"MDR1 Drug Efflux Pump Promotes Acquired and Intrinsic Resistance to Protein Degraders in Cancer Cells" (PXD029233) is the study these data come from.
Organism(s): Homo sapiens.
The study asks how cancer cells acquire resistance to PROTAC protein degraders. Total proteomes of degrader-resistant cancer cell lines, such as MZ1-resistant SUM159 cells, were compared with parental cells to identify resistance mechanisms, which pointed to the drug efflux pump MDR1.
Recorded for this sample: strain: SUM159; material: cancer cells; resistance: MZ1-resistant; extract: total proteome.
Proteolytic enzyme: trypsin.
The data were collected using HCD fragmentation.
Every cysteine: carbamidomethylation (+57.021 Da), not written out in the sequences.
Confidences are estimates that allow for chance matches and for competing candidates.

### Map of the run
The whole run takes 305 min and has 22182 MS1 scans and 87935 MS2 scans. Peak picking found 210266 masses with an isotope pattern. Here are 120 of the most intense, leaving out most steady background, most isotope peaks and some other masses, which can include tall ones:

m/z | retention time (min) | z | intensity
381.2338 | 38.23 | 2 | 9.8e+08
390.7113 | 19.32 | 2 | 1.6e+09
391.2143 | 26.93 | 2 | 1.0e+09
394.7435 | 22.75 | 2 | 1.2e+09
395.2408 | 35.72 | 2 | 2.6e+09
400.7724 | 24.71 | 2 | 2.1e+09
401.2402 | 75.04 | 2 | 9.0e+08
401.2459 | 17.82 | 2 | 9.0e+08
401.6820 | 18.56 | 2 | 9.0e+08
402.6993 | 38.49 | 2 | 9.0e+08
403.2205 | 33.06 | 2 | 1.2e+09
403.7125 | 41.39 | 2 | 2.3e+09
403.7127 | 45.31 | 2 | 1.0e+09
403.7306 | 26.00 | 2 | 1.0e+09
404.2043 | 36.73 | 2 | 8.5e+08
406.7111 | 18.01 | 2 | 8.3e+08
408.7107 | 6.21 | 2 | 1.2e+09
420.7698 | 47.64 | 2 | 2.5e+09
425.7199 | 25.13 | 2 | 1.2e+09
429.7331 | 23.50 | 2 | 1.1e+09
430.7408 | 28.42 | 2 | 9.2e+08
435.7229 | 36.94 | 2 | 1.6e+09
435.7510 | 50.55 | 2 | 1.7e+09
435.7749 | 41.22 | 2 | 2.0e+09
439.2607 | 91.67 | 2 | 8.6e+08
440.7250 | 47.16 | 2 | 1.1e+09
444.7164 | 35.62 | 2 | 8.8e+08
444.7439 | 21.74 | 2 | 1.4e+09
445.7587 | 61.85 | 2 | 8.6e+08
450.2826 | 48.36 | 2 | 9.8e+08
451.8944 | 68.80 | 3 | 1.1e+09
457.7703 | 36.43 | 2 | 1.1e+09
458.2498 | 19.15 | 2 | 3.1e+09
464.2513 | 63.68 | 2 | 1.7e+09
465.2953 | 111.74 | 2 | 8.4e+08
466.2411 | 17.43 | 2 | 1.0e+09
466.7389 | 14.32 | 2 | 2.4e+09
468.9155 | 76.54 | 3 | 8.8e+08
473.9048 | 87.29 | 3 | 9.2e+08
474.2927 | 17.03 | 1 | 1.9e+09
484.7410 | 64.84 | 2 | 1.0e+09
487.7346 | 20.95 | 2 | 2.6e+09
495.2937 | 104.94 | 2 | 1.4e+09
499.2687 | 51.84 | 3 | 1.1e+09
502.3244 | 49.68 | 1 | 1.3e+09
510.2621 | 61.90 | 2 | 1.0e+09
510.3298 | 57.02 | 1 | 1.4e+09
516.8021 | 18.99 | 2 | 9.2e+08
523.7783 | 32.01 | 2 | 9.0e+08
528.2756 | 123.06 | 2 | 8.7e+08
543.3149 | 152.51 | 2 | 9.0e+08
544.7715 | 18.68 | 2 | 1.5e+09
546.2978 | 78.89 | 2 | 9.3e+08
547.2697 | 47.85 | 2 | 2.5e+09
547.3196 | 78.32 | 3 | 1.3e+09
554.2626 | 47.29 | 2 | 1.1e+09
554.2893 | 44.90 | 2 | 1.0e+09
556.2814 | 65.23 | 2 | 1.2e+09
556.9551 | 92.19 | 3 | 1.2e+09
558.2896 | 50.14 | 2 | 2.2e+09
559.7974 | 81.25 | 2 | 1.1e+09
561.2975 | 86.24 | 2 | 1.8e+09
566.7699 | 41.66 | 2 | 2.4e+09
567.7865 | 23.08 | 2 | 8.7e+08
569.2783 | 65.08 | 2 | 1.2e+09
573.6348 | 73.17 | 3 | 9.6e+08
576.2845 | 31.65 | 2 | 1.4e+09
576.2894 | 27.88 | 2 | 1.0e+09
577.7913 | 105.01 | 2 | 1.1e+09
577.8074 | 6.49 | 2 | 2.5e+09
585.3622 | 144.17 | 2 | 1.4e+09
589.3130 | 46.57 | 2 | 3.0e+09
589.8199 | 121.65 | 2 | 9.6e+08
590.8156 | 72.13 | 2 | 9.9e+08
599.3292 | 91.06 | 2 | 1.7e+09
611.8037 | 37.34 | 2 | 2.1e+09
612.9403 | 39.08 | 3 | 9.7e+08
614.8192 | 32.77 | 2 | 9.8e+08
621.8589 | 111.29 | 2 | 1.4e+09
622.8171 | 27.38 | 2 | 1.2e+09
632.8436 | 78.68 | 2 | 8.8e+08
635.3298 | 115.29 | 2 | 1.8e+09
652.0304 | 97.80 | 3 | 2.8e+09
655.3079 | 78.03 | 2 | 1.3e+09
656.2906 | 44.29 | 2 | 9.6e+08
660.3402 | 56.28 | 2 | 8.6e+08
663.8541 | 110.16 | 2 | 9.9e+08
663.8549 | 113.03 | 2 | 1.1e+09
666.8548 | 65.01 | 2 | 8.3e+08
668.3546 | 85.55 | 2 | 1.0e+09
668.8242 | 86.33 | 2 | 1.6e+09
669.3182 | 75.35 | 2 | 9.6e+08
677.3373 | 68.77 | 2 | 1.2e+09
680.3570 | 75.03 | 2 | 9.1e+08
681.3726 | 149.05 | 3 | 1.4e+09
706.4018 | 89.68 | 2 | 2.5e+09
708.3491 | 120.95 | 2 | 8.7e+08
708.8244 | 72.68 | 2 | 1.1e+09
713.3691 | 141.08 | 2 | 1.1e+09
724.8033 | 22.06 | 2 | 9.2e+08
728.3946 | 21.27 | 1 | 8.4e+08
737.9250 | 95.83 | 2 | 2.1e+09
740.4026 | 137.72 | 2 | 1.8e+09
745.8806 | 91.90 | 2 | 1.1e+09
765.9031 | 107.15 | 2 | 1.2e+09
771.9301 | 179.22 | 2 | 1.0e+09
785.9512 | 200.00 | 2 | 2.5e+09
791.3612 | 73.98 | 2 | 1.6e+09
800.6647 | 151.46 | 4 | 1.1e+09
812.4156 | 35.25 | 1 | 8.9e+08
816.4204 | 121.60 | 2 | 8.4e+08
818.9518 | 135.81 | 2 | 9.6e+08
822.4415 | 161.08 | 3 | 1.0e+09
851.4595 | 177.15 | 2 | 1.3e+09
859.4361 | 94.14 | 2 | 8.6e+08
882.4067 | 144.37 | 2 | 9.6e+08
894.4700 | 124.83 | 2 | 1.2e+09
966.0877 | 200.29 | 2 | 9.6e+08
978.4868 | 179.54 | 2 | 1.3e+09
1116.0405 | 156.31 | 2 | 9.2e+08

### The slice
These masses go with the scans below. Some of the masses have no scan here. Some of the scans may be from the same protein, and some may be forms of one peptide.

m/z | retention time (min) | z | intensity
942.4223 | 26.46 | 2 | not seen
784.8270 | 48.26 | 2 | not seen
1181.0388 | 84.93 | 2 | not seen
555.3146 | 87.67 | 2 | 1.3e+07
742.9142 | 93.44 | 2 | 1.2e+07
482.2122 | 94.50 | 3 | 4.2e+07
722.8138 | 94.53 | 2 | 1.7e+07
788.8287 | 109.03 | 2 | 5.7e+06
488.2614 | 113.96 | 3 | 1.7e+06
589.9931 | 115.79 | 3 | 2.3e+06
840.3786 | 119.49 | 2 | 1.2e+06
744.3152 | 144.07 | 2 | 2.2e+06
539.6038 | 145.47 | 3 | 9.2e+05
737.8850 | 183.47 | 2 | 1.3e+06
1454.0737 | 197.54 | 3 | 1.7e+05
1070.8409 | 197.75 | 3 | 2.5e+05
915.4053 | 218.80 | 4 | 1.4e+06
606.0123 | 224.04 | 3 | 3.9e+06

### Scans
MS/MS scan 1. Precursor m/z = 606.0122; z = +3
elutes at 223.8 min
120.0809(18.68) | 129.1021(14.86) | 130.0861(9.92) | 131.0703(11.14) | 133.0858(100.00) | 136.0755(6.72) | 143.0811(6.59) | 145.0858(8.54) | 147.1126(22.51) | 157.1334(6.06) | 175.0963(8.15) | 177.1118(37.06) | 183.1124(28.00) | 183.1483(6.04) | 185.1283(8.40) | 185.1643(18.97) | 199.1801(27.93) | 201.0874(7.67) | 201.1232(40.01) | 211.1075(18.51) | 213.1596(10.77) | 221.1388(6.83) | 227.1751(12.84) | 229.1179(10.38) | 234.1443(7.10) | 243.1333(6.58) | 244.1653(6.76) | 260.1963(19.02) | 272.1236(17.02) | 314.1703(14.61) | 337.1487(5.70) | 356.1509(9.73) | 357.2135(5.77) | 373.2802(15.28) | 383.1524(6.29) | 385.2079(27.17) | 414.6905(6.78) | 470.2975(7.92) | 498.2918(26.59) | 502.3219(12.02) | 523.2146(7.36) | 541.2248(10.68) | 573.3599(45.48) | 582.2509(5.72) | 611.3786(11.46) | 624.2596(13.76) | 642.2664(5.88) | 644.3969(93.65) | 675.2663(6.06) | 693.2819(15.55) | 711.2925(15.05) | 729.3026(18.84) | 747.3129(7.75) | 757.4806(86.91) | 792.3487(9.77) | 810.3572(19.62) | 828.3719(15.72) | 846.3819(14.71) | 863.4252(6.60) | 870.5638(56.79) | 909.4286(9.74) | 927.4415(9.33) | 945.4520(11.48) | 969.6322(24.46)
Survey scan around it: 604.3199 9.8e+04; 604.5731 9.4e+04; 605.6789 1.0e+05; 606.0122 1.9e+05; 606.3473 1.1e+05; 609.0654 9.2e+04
ID: unknown

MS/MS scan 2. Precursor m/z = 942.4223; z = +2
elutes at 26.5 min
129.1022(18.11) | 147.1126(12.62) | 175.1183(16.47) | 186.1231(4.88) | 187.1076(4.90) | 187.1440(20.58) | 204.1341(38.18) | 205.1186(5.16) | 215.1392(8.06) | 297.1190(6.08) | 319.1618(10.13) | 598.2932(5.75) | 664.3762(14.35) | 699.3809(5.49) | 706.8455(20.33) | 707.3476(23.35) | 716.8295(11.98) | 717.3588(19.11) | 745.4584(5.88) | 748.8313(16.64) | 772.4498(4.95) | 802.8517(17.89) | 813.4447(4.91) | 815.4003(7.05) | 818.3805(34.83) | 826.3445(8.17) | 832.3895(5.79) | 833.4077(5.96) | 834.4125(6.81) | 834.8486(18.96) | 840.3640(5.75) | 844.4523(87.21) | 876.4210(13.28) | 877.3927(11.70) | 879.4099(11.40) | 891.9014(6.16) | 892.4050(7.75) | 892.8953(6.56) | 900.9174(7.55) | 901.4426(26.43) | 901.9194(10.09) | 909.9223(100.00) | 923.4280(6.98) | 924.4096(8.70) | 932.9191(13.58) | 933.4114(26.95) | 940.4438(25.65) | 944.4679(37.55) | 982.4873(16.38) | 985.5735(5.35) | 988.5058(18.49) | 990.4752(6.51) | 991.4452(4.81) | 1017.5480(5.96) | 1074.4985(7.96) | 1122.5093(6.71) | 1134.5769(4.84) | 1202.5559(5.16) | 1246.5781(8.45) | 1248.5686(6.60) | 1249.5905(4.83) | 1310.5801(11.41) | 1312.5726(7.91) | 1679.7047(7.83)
ID: TIGDM[Oxidation]FQNQDRNQDGK as its M+1 isotope (0.99)
Protein: Peptidyl-prolyl cis-trans isomerase FKBP10 (FKBP10, Q96AY3)
Matched peaks:
129.1022  y1-H2O
147.1126  y1
186.1231  y2-H2O
187.1076  y2-NH3
187.1440  a2
204.1341  y2
215.1392  b2
319.1618  y3
716.8295  y12-CH4SO++
717.3588  y6
748.8313  y12++
802.8517  y14-CH4SO++
826.3445  y14-NH3++
832.3895  y7
834.8486  y14++
840.3640  b14++
909.9223  prec-CH4SO++
932.9191  prec-H2O++
933.4114  prec-NH3++
1074.4985  y9
1202.5559  y10
1679.7047  b14

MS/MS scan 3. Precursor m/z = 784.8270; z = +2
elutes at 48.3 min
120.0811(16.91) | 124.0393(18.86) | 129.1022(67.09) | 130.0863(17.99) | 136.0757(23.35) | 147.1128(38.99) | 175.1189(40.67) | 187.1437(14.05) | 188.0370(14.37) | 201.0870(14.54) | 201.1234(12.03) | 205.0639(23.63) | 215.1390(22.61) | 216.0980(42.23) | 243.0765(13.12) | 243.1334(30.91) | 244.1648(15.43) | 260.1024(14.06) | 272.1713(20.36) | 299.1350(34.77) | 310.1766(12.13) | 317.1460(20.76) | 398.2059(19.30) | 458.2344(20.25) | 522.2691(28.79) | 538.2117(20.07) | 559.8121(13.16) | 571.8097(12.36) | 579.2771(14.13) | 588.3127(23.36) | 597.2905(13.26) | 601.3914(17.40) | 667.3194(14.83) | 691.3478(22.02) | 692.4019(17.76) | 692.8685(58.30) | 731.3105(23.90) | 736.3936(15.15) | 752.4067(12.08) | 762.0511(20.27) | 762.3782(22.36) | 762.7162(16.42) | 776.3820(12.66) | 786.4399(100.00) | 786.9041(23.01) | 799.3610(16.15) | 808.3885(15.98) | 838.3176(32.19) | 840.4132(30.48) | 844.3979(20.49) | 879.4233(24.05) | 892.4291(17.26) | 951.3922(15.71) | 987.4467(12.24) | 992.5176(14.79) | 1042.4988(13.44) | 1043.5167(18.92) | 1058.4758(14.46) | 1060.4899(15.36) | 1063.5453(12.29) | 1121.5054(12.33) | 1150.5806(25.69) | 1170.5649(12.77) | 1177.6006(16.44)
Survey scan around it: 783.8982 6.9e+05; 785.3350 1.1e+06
ID: GM[Oxidation]DQGLLGM[Dioxidation]CPGER (0.40)
Protein: Peptidyl-prolyl cis-trans isomerase FKBP10 (FKBP10, Q96AY3), if the peptide is right
Matched peaks:
175.1189  y1
205.0639  b2
458.2344  y4
838.3176  y7
951.3922  b9
1121.5054  y10

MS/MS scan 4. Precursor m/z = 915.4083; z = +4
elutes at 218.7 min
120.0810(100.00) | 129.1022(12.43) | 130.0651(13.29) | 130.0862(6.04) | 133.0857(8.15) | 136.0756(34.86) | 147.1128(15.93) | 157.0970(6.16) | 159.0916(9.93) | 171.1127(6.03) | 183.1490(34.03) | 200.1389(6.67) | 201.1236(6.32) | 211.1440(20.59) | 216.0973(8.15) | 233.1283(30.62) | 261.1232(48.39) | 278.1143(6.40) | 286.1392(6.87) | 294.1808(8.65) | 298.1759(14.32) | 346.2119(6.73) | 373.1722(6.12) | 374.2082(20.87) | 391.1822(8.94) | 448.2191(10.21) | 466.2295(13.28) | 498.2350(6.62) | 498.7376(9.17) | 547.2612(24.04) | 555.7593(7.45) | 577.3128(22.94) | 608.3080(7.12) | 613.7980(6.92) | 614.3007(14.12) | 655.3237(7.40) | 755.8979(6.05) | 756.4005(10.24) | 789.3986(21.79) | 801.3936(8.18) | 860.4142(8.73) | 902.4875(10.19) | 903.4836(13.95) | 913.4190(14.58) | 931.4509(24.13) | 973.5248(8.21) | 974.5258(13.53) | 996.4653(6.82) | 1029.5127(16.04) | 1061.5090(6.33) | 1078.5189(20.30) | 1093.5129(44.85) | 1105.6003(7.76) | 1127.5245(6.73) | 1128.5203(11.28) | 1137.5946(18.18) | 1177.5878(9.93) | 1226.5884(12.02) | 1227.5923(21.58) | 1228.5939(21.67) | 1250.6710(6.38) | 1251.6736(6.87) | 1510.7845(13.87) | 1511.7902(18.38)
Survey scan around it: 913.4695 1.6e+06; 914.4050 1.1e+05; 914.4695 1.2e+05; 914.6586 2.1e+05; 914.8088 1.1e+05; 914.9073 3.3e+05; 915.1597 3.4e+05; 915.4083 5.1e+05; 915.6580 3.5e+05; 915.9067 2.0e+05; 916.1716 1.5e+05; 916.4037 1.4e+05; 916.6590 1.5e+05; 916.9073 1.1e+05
ID: unknown

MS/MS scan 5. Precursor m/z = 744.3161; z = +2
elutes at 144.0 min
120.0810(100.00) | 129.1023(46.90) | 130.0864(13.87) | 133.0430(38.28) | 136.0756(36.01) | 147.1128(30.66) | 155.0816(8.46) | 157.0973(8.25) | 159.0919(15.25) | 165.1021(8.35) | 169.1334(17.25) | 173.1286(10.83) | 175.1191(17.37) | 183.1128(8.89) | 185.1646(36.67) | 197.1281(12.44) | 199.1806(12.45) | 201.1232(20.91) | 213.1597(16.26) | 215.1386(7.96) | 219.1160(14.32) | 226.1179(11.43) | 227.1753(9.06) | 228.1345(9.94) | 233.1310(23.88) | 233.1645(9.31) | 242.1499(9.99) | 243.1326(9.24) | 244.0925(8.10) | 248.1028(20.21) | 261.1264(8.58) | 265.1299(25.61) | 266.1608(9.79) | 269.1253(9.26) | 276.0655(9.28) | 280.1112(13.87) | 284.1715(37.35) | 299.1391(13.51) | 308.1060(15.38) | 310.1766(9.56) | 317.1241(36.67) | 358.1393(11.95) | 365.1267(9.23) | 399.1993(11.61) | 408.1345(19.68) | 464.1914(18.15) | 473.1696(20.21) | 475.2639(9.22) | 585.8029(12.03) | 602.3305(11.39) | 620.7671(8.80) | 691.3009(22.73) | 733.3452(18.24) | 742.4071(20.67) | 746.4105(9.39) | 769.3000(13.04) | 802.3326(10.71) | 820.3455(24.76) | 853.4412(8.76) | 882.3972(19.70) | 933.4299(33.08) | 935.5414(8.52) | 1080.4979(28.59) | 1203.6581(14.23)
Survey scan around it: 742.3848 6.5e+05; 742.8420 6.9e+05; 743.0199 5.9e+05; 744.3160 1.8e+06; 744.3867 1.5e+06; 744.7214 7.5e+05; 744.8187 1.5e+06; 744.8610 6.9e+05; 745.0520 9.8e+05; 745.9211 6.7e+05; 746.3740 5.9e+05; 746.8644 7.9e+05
ID: [Carbamyl]-GFCFLEYEDHK (0.80)
Protein: Heterogeneous nuclear ribonucleoprotein Q (SYNCRIP, O60506) (or a close relative), if the peptide is right
Matched peaks:
120.0810  imm(F)
129.1023  y1-H2O
130.0864  y1-NH3
133.0430  imm(C(cam))
136.0756  imm(Y)
147.1128  y1
248.1028  b2
266.1608  y2-H2O
284.1715  y2
399.1993  y3
408.1345  b3
620.7671  y9++
691.3009  y5
802.3326  y6-H2O
820.3455  y6
933.4299  y7
1080.4979  y8

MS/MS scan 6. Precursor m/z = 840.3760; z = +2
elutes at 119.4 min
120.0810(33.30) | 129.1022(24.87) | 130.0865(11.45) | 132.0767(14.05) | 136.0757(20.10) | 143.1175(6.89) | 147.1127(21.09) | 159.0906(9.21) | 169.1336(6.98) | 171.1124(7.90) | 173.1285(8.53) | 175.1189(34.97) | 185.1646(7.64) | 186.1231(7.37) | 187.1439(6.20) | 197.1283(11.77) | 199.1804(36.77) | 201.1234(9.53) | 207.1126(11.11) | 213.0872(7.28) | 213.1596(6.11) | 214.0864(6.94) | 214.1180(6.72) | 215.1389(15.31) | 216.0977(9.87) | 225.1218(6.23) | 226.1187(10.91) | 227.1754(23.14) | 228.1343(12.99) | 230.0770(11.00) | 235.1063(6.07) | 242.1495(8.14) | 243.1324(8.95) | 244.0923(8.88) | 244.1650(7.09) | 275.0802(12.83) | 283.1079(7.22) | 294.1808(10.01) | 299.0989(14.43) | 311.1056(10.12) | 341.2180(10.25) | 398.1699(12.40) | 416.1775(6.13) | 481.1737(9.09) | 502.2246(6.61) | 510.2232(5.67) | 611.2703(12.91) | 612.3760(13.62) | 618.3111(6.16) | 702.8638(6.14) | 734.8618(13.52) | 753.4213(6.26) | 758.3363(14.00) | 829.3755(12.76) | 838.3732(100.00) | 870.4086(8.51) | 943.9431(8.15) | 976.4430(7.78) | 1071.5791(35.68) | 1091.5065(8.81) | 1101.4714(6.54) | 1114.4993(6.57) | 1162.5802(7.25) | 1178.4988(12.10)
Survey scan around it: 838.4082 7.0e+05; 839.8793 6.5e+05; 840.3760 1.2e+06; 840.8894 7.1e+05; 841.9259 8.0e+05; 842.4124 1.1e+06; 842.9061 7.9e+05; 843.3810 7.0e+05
ID: LLNCSDFAFTDM[Oxidation]TK as its M+1 isotope (0.98)
Protein: Vacuolar protein sorting-associated protein 33B (VPS33B, Q9H267)
Matched peaks:
120.0810  imm(F)
129.1022  y1-H2O
130.0865  y1-NH3
147.1127  y1
199.1804  a2
227.1754  b2
341.2180  b3
510.2232  y4
611.2703  y5
758.3363  y6
829.3755  y7
976.4430  y8
1114.4993  y10-CH4SO
1178.4988  y10

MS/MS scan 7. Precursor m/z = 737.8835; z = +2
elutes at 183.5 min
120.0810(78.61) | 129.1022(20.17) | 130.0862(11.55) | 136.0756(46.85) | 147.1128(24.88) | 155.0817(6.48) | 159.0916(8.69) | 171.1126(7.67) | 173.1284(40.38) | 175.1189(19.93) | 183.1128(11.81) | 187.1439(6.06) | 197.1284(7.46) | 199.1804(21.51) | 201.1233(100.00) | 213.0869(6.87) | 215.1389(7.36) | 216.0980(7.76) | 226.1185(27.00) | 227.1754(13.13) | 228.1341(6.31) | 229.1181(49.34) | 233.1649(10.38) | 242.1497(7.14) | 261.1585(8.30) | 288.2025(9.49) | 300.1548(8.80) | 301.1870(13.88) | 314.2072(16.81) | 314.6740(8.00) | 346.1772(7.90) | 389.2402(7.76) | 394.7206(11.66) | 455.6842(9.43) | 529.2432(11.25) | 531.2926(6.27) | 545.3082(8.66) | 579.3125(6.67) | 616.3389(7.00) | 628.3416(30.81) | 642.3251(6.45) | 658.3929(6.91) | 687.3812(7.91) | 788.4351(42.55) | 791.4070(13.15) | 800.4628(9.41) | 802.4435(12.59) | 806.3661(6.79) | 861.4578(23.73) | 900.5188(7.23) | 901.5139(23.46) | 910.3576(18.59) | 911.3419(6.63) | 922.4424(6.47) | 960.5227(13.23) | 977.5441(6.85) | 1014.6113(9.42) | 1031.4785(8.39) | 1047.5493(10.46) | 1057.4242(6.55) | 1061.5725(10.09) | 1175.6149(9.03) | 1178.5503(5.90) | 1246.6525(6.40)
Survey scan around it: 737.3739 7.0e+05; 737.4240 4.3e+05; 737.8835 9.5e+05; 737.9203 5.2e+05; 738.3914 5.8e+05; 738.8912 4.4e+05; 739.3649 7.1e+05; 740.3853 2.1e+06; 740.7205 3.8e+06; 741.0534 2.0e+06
ID: N[Deamidated]LANTVTEEILEK (0.98)
Protein: Heterogeneous nuclear ribonucleoprotein Q (SYNCRIP, O60506)
Matched peaks:
129.1022  y1-H2O
130.0862  y1-NH3
147.1128  y1
201.1233  a2
229.1181  b2
300.1548  b3
389.2402  y3
531.2926  y9++
861.4578  y7
960.5227  y8
1061.5725  y9
1175.6149  y10
1246.6525  y11

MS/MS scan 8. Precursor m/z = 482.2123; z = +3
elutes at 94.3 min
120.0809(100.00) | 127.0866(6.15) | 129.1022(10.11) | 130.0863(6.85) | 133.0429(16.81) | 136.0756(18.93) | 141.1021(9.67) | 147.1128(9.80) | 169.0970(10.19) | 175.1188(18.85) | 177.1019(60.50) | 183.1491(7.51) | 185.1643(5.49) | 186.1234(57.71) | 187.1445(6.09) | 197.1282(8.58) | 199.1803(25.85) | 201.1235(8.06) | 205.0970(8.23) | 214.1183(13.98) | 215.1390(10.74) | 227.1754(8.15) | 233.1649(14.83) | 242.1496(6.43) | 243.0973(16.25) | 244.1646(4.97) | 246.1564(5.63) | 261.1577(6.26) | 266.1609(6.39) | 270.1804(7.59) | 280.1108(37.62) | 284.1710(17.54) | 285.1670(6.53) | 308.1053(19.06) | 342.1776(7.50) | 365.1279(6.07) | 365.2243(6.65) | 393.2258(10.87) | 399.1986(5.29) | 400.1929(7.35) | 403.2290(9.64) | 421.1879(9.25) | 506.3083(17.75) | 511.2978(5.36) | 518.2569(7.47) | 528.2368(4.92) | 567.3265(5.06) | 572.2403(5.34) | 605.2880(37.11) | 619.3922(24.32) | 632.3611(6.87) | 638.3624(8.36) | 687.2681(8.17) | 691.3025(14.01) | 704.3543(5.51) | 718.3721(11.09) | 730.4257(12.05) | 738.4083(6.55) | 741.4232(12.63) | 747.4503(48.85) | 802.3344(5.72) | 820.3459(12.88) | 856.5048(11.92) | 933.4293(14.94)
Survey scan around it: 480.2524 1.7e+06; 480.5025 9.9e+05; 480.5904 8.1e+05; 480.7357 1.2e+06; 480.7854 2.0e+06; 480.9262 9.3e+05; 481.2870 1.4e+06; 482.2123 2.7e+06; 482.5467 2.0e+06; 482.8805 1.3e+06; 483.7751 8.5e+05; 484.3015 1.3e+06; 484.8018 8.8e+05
ID: GFCFLEYEDHK (0.99)
Protein: Heterogeneous nuclear ribonucleoprotein Q (SYNCRIP, O60506) (or a close relative)
Matched peaks:
120.0809  imm(F)
129.1022  y1-H2O
130.0863  y1-NH3
133.0429  imm(C(cam))
136.0756  imm(Y)
147.1128  y1
177.1019  a2
205.0970  b2
266.1609  y2-H2O
284.1710  y2
365.1279  b3
399.1986  y3
421.1879  int CFL
528.2368  y4
691.3025  y5
802.3344  y6-H2O
820.3459  y6
933.4293  y7
Likely interfering peptide: NVQLLFAR [z=2] - y1 175.1188, b2 214.1183, y2 246.1564, b3 342.1776, y3 393.2258, y4 506.3083, y5 619.3922, y6 747.4503

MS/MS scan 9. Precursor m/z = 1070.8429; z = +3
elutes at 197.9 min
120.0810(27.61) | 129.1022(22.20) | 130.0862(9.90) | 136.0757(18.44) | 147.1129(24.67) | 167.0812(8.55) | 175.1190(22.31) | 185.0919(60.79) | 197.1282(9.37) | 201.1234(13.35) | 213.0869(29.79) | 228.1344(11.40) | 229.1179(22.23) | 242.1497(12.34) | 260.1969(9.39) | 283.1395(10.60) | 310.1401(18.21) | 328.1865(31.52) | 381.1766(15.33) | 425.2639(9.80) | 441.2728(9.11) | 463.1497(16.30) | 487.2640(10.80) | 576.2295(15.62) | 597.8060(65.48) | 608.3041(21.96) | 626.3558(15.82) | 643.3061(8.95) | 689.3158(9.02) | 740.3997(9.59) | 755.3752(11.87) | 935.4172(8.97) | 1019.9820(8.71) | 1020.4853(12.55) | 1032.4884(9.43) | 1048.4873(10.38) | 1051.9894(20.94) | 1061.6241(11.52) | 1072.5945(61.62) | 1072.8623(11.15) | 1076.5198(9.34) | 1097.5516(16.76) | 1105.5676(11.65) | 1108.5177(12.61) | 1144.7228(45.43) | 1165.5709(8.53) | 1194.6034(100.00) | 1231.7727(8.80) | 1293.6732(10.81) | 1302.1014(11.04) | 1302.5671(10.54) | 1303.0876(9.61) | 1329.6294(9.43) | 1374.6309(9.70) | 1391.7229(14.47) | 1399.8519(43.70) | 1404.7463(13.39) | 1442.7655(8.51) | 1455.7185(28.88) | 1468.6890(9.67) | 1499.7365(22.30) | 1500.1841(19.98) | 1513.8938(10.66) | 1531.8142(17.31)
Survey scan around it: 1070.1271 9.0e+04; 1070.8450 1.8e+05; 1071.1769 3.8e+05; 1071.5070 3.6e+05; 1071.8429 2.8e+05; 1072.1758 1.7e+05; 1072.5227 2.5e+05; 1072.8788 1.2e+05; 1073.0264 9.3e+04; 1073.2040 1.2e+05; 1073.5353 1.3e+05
ID: DPPANLFEDM[Oxidation]DLNKDGEVPPEEFSTFIK (0.90)
Protein: Peptidyl-prolyl cis-trans isomerase FKBP10 (FKBP10, Q96AY3)
Matched peaks:
120.0810  imm(F)
129.1022  y1-H2O
130.0862  y1-NH3
147.1129  y1
185.0919  a2
213.0869  b2
260.1969  y2
283.1395  int PAN
310.1401  b3
381.1766  b4
597.8060  y10++
608.3041  b6
755.3752  b7
1032.4884  y27+++
1097.5516  y9
1194.6034  y10
1293.6732  y11
1302.1014  y22++

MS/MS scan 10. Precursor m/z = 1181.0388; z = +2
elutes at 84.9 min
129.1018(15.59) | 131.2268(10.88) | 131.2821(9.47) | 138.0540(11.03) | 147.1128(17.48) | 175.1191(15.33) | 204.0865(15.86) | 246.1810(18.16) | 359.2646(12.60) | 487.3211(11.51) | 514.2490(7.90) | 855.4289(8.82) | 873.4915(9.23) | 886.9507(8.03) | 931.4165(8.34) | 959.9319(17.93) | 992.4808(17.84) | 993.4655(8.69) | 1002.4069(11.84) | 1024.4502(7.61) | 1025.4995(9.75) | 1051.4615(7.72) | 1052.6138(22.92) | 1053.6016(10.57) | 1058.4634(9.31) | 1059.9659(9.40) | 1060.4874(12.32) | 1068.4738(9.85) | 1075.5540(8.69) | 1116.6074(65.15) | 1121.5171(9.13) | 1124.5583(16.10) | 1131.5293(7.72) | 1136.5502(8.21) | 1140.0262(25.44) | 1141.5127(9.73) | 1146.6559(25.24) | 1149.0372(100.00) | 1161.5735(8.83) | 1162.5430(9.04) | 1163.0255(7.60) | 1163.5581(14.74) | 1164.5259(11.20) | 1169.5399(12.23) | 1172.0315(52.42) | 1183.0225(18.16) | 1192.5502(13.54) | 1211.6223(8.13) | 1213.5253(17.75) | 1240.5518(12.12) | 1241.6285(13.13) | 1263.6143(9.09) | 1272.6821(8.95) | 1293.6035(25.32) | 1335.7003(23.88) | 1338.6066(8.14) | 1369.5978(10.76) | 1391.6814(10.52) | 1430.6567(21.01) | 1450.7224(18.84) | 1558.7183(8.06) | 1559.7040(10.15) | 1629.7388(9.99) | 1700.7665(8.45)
ID: ELAEAM[Oxidation]AAQHTAESECEQLVK (0.99)
Protein: Nuclear mitotic apparatus protein 1 (NUMA1, Q14980)
Matched peaks:
129.1018  y1-H2O
147.1128  y1
246.1810  y2
359.2646  y3
487.3211  y4
514.2490  b5
931.4165  b9
959.9319  y17++
992.4808  y8
1024.4502  y18++
1051.4615  b10-NH3
1058.4634  b19++
1059.9659  y19++
1068.4738  b10
1121.5171  y9
1149.0372  prec-CH4SO++
1169.5399  b11
1172.0315  prec-H2O++
1192.5502  y10
1240.5518  b12
1293.6035  y11
1369.5978  b13
1430.6567  y12
1558.7183  y13
1629.7388  y14
1700.7665  y15

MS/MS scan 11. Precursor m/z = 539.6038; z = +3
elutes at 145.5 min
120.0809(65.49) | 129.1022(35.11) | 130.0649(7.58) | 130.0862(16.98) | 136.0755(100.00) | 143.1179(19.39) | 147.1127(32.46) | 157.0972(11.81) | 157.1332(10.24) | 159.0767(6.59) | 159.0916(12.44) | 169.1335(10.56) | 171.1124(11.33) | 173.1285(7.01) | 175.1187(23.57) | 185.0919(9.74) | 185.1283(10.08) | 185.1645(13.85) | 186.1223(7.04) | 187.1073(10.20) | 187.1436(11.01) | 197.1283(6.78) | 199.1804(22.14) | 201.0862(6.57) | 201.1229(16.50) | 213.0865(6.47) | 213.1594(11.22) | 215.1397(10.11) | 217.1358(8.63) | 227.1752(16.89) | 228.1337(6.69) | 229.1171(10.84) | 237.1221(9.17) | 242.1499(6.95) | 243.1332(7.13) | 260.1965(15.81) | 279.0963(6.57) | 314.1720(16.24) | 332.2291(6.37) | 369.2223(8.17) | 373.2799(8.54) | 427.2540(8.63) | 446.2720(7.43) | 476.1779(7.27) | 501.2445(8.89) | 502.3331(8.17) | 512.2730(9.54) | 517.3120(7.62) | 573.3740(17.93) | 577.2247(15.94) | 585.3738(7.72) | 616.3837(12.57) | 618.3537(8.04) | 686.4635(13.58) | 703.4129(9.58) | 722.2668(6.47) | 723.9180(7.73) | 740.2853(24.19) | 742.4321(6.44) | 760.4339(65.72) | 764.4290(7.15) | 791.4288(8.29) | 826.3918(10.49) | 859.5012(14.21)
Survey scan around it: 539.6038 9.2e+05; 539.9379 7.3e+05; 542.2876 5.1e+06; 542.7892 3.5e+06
ID: GGTYDTYVGSGWLIK (0.99)
Protein: Peptidyl-prolyl cis-trans isomerase FKBP10 (FKBP10, Q96AY3)
Matched peaks:
129.1022  y1-H2O
130.0862  y1-NH3
136.0755  imm(Y)
147.1127  y1
159.0916  imm(W)
187.1436  y3++
260.1965  y2
373.2799  y3
476.1779  b5-H2O
577.2247  b6-H2O
616.3837  y5
703.4129  y6
740.2853  b7-H2O
760.4339  y7
859.5012  y8

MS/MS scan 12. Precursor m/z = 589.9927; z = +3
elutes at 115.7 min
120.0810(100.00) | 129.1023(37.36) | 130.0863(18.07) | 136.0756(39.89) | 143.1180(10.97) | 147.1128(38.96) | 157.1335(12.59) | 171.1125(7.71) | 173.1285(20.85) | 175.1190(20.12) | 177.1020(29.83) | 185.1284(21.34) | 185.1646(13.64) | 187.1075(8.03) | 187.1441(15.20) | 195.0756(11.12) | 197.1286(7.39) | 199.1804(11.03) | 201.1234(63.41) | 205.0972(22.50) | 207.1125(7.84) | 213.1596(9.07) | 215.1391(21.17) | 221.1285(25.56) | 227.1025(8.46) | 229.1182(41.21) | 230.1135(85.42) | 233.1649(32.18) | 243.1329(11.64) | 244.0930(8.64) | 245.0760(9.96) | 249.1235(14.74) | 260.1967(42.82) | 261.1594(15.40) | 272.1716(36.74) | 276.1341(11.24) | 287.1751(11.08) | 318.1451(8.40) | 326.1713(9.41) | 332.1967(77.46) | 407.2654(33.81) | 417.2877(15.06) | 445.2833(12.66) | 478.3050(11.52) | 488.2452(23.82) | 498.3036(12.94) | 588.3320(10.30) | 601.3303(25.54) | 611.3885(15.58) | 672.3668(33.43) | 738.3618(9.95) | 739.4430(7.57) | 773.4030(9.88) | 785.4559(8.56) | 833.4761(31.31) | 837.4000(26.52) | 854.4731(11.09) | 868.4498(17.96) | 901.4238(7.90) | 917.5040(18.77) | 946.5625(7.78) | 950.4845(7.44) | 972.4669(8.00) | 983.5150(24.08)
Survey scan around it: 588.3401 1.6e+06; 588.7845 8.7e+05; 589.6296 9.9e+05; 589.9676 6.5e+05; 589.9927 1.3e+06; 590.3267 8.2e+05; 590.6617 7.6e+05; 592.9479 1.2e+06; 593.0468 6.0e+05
ID: RVELLQDELALSEPR (0.99)
Protein: Protein phosphatase 1 regulatory subunit 21 (PPP1R21, Q6ZMI0)
Matched peaks:
120.0810  b2-NH3++
175.1190  y1
272.1716  y2
488.2452  y4
498.3036  b4
601.3303  y5
611.3885  b5
672.3668  y6
739.4430  b6
785.4559  y7
854.4731  b7
983.5150  b8

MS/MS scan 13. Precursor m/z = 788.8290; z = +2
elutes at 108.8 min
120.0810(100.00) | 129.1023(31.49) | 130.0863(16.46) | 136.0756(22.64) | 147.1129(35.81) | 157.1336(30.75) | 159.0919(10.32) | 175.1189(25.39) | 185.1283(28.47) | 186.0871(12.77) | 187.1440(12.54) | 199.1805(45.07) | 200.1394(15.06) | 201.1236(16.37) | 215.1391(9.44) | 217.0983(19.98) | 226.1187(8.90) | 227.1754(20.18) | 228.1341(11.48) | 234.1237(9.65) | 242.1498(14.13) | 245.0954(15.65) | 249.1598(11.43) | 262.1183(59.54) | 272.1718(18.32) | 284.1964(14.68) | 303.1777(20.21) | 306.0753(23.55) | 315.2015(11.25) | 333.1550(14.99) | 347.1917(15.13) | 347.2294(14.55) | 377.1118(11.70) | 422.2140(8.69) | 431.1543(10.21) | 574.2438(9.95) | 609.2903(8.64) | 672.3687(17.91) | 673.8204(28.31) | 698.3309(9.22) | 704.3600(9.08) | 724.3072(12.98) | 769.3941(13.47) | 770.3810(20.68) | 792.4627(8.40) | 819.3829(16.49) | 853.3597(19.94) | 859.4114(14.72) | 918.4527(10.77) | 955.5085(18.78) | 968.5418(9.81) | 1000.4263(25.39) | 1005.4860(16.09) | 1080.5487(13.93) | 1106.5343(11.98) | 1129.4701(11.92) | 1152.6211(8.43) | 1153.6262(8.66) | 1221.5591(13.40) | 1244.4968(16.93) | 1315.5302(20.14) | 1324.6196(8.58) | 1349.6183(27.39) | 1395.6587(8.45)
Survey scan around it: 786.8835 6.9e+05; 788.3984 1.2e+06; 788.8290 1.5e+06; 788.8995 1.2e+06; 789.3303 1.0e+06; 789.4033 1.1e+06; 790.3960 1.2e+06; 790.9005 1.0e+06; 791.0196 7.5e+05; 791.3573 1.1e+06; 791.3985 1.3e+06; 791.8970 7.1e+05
ID: FNADEFEDM[Dioxidation]VAEK (0.90)
Protein: Large ribosomal subunit protein uL16 (RPL10, P27635)
Matched peaks:
120.0810  imm(F)
129.1023  y1-H2O
130.0863  y1-NH3
147.1129  y1
234.1237  a2
262.1183  b2
333.1550  b3
347.1917  y3
431.1543  b4-NH3
609.2903  y5
853.3597  y7
1000.4263  y8
1129.4701  y9
1244.4968  y10
1315.5302  y11

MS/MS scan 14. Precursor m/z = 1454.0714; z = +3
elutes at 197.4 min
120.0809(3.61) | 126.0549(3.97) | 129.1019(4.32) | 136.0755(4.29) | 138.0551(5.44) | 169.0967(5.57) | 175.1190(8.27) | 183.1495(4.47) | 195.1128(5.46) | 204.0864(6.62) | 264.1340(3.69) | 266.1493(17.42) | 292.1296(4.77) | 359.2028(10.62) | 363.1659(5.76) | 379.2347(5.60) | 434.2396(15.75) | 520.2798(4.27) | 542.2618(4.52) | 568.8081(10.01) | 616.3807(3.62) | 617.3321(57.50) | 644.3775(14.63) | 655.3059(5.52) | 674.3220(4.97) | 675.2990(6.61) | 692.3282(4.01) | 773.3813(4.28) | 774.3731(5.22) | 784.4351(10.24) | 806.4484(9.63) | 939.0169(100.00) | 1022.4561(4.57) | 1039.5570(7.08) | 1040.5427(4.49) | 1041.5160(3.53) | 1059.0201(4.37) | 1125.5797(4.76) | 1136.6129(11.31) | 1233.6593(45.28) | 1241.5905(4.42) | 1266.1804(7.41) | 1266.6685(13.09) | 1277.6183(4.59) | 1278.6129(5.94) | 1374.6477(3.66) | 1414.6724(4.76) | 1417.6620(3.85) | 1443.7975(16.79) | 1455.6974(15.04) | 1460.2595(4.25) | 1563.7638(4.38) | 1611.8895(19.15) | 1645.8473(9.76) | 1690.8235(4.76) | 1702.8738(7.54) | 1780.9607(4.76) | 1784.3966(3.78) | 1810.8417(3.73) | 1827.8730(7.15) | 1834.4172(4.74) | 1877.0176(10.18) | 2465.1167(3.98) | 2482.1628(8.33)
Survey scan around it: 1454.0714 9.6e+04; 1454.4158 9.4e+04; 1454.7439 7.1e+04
ID: QYATLDVYNPFETREPPPAYEPPAPAPLPPPSAPSLQPSR as its M+2 isotope (0.90)
Protein: Secretory carrier-associated membrane protein 3 (SCAMP3, O14828)
Matched peaks:
120.0809  imm(F)
136.0755  imm(Y)
169.0967  int PA
175.1190  y1
195.1128  int PP
264.1340  a2
266.1493  int PPA
292.1296  b2
359.2028  y3
363.1659  b3
379.2347  int PAPL
434.2396  int PPAPA
520.2798  y10++
568.8081  y11++
617.3321  y12++
655.3059  int PPPAYE
674.3220  b6-H2O
675.2990  b6-NH3
692.3282  b6
773.3813  b7-H2O
774.3731  b7-NH3
784.4351  y7
806.4484  y16++
939.0169  y19++
1039.5570  y10
1136.6129  y11
1233.6593  y12
1241.5905  b21++
1266.1804  y25++
1443.7975  y14
1611.8895  y16
1645.8473  y31++
1702.8738  y32++
1784.3966  y33++
1810.8417  b15-NH3
1827.8730  b15
1877.0176  y19
2465.1167  b21-NH3
2482.1628  b21

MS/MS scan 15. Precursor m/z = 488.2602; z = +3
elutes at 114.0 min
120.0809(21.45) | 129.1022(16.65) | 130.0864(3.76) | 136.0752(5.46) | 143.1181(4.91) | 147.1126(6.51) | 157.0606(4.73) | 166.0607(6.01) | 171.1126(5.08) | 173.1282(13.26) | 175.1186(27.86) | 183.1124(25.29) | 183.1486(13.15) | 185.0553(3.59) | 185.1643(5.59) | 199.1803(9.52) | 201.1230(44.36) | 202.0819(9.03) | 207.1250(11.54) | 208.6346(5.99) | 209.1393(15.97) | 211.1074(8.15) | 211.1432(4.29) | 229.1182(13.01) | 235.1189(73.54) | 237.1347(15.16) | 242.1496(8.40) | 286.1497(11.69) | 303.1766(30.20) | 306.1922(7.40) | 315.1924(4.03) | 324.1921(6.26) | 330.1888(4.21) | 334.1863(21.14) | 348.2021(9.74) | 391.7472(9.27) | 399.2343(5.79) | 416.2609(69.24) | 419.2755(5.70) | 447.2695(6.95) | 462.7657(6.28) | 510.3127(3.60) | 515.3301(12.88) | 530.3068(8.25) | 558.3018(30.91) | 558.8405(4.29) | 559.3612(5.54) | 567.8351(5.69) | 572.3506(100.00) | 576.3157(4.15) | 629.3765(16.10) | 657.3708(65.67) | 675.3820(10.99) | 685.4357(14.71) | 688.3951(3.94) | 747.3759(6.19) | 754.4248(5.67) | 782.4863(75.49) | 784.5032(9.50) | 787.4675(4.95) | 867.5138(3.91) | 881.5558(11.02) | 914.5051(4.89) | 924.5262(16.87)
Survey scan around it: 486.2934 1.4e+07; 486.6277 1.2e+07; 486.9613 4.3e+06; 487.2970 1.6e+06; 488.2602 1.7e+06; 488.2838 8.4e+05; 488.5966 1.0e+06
ID: SNFSILQLHEFK (0.55)
Protein: Syndetin (VPS50, Q96JG6), if the peptide is right
Matched peaks:
120.0809  imm(F)
129.1022  y1-H2O
130.0864  y1-NH3
147.1126  y1
185.0553  b2-NH3
202.0819  b2
914.5051  y7

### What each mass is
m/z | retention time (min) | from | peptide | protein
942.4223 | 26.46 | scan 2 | TIGDM[Oxidation]FQNQDRNQDGK as its M+1 isotope | FKBP10
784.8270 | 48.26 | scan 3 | GM[Oxidation]DQGLLGM[Dioxidation]CPGER (only a guess) | FKBP10, if the peptide is right
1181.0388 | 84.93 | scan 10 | ELAEAM[Oxidation]AAQHTAESECEQLVK | NUMA1
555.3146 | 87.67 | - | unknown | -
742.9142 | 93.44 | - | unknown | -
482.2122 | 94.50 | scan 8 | GFCFLEYEDHK | SYNCRIP (or a close relative)
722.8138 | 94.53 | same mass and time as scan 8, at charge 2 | GFCFLEYEDHK | SYNCRIP (or a close relative)
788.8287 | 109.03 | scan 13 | FNADEFEDM[Dioxidation]VAEK | RPL10
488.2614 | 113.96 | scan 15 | SNFSILQLHEFK (uncertain) | VPS50, if the peptide is right
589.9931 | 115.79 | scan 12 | RVELLQDELALSEPR | PPP1R21
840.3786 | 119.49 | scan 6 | LLNCSDFAFTDM[Oxidation]TK as its M+1 isotope | VPS33B
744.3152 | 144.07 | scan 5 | [Carbamyl]-GFCFLEYEDHK (uncertain) | SYNCRIP (or a close relative), if the peptide is right
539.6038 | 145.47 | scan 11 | GGTYDTYVGSGWLIK | FKBP10
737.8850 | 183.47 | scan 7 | N[Deamidated]LANTVTEEILEK | SYNCRIP
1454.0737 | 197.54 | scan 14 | QYATLDVYNPFETREPPPAYEPPAPAPLPPPSAPSLQPSR as its M+2 isotope | SCAMP3
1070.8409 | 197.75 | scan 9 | DPPANLFEDM[Oxidation]DLNKDGEVPPEEFSTFIK | FKBP10
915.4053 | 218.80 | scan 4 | unknown | -
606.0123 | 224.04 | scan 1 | unknown | -

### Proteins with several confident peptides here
- Scans 2, 9 and 11: 3 peptides of Peptidyl-prolyl cis-trans isomerase FKBP10 (FKBP10, Q96AY3). These scans cover residues 198-212, 500-527 and 546-561 of its 582 residues. Scan 3 may belong here too.
- Scans 7 and 8: 2 peptides of Heterogeneous nuclear ribonucleoprotein Q (SYNCRIP, O60506). These scans cover residues 287-297 and 344-356 of its 623 residues. 1 of the peptides could also come from a close relative. Scan 5 may belong here too.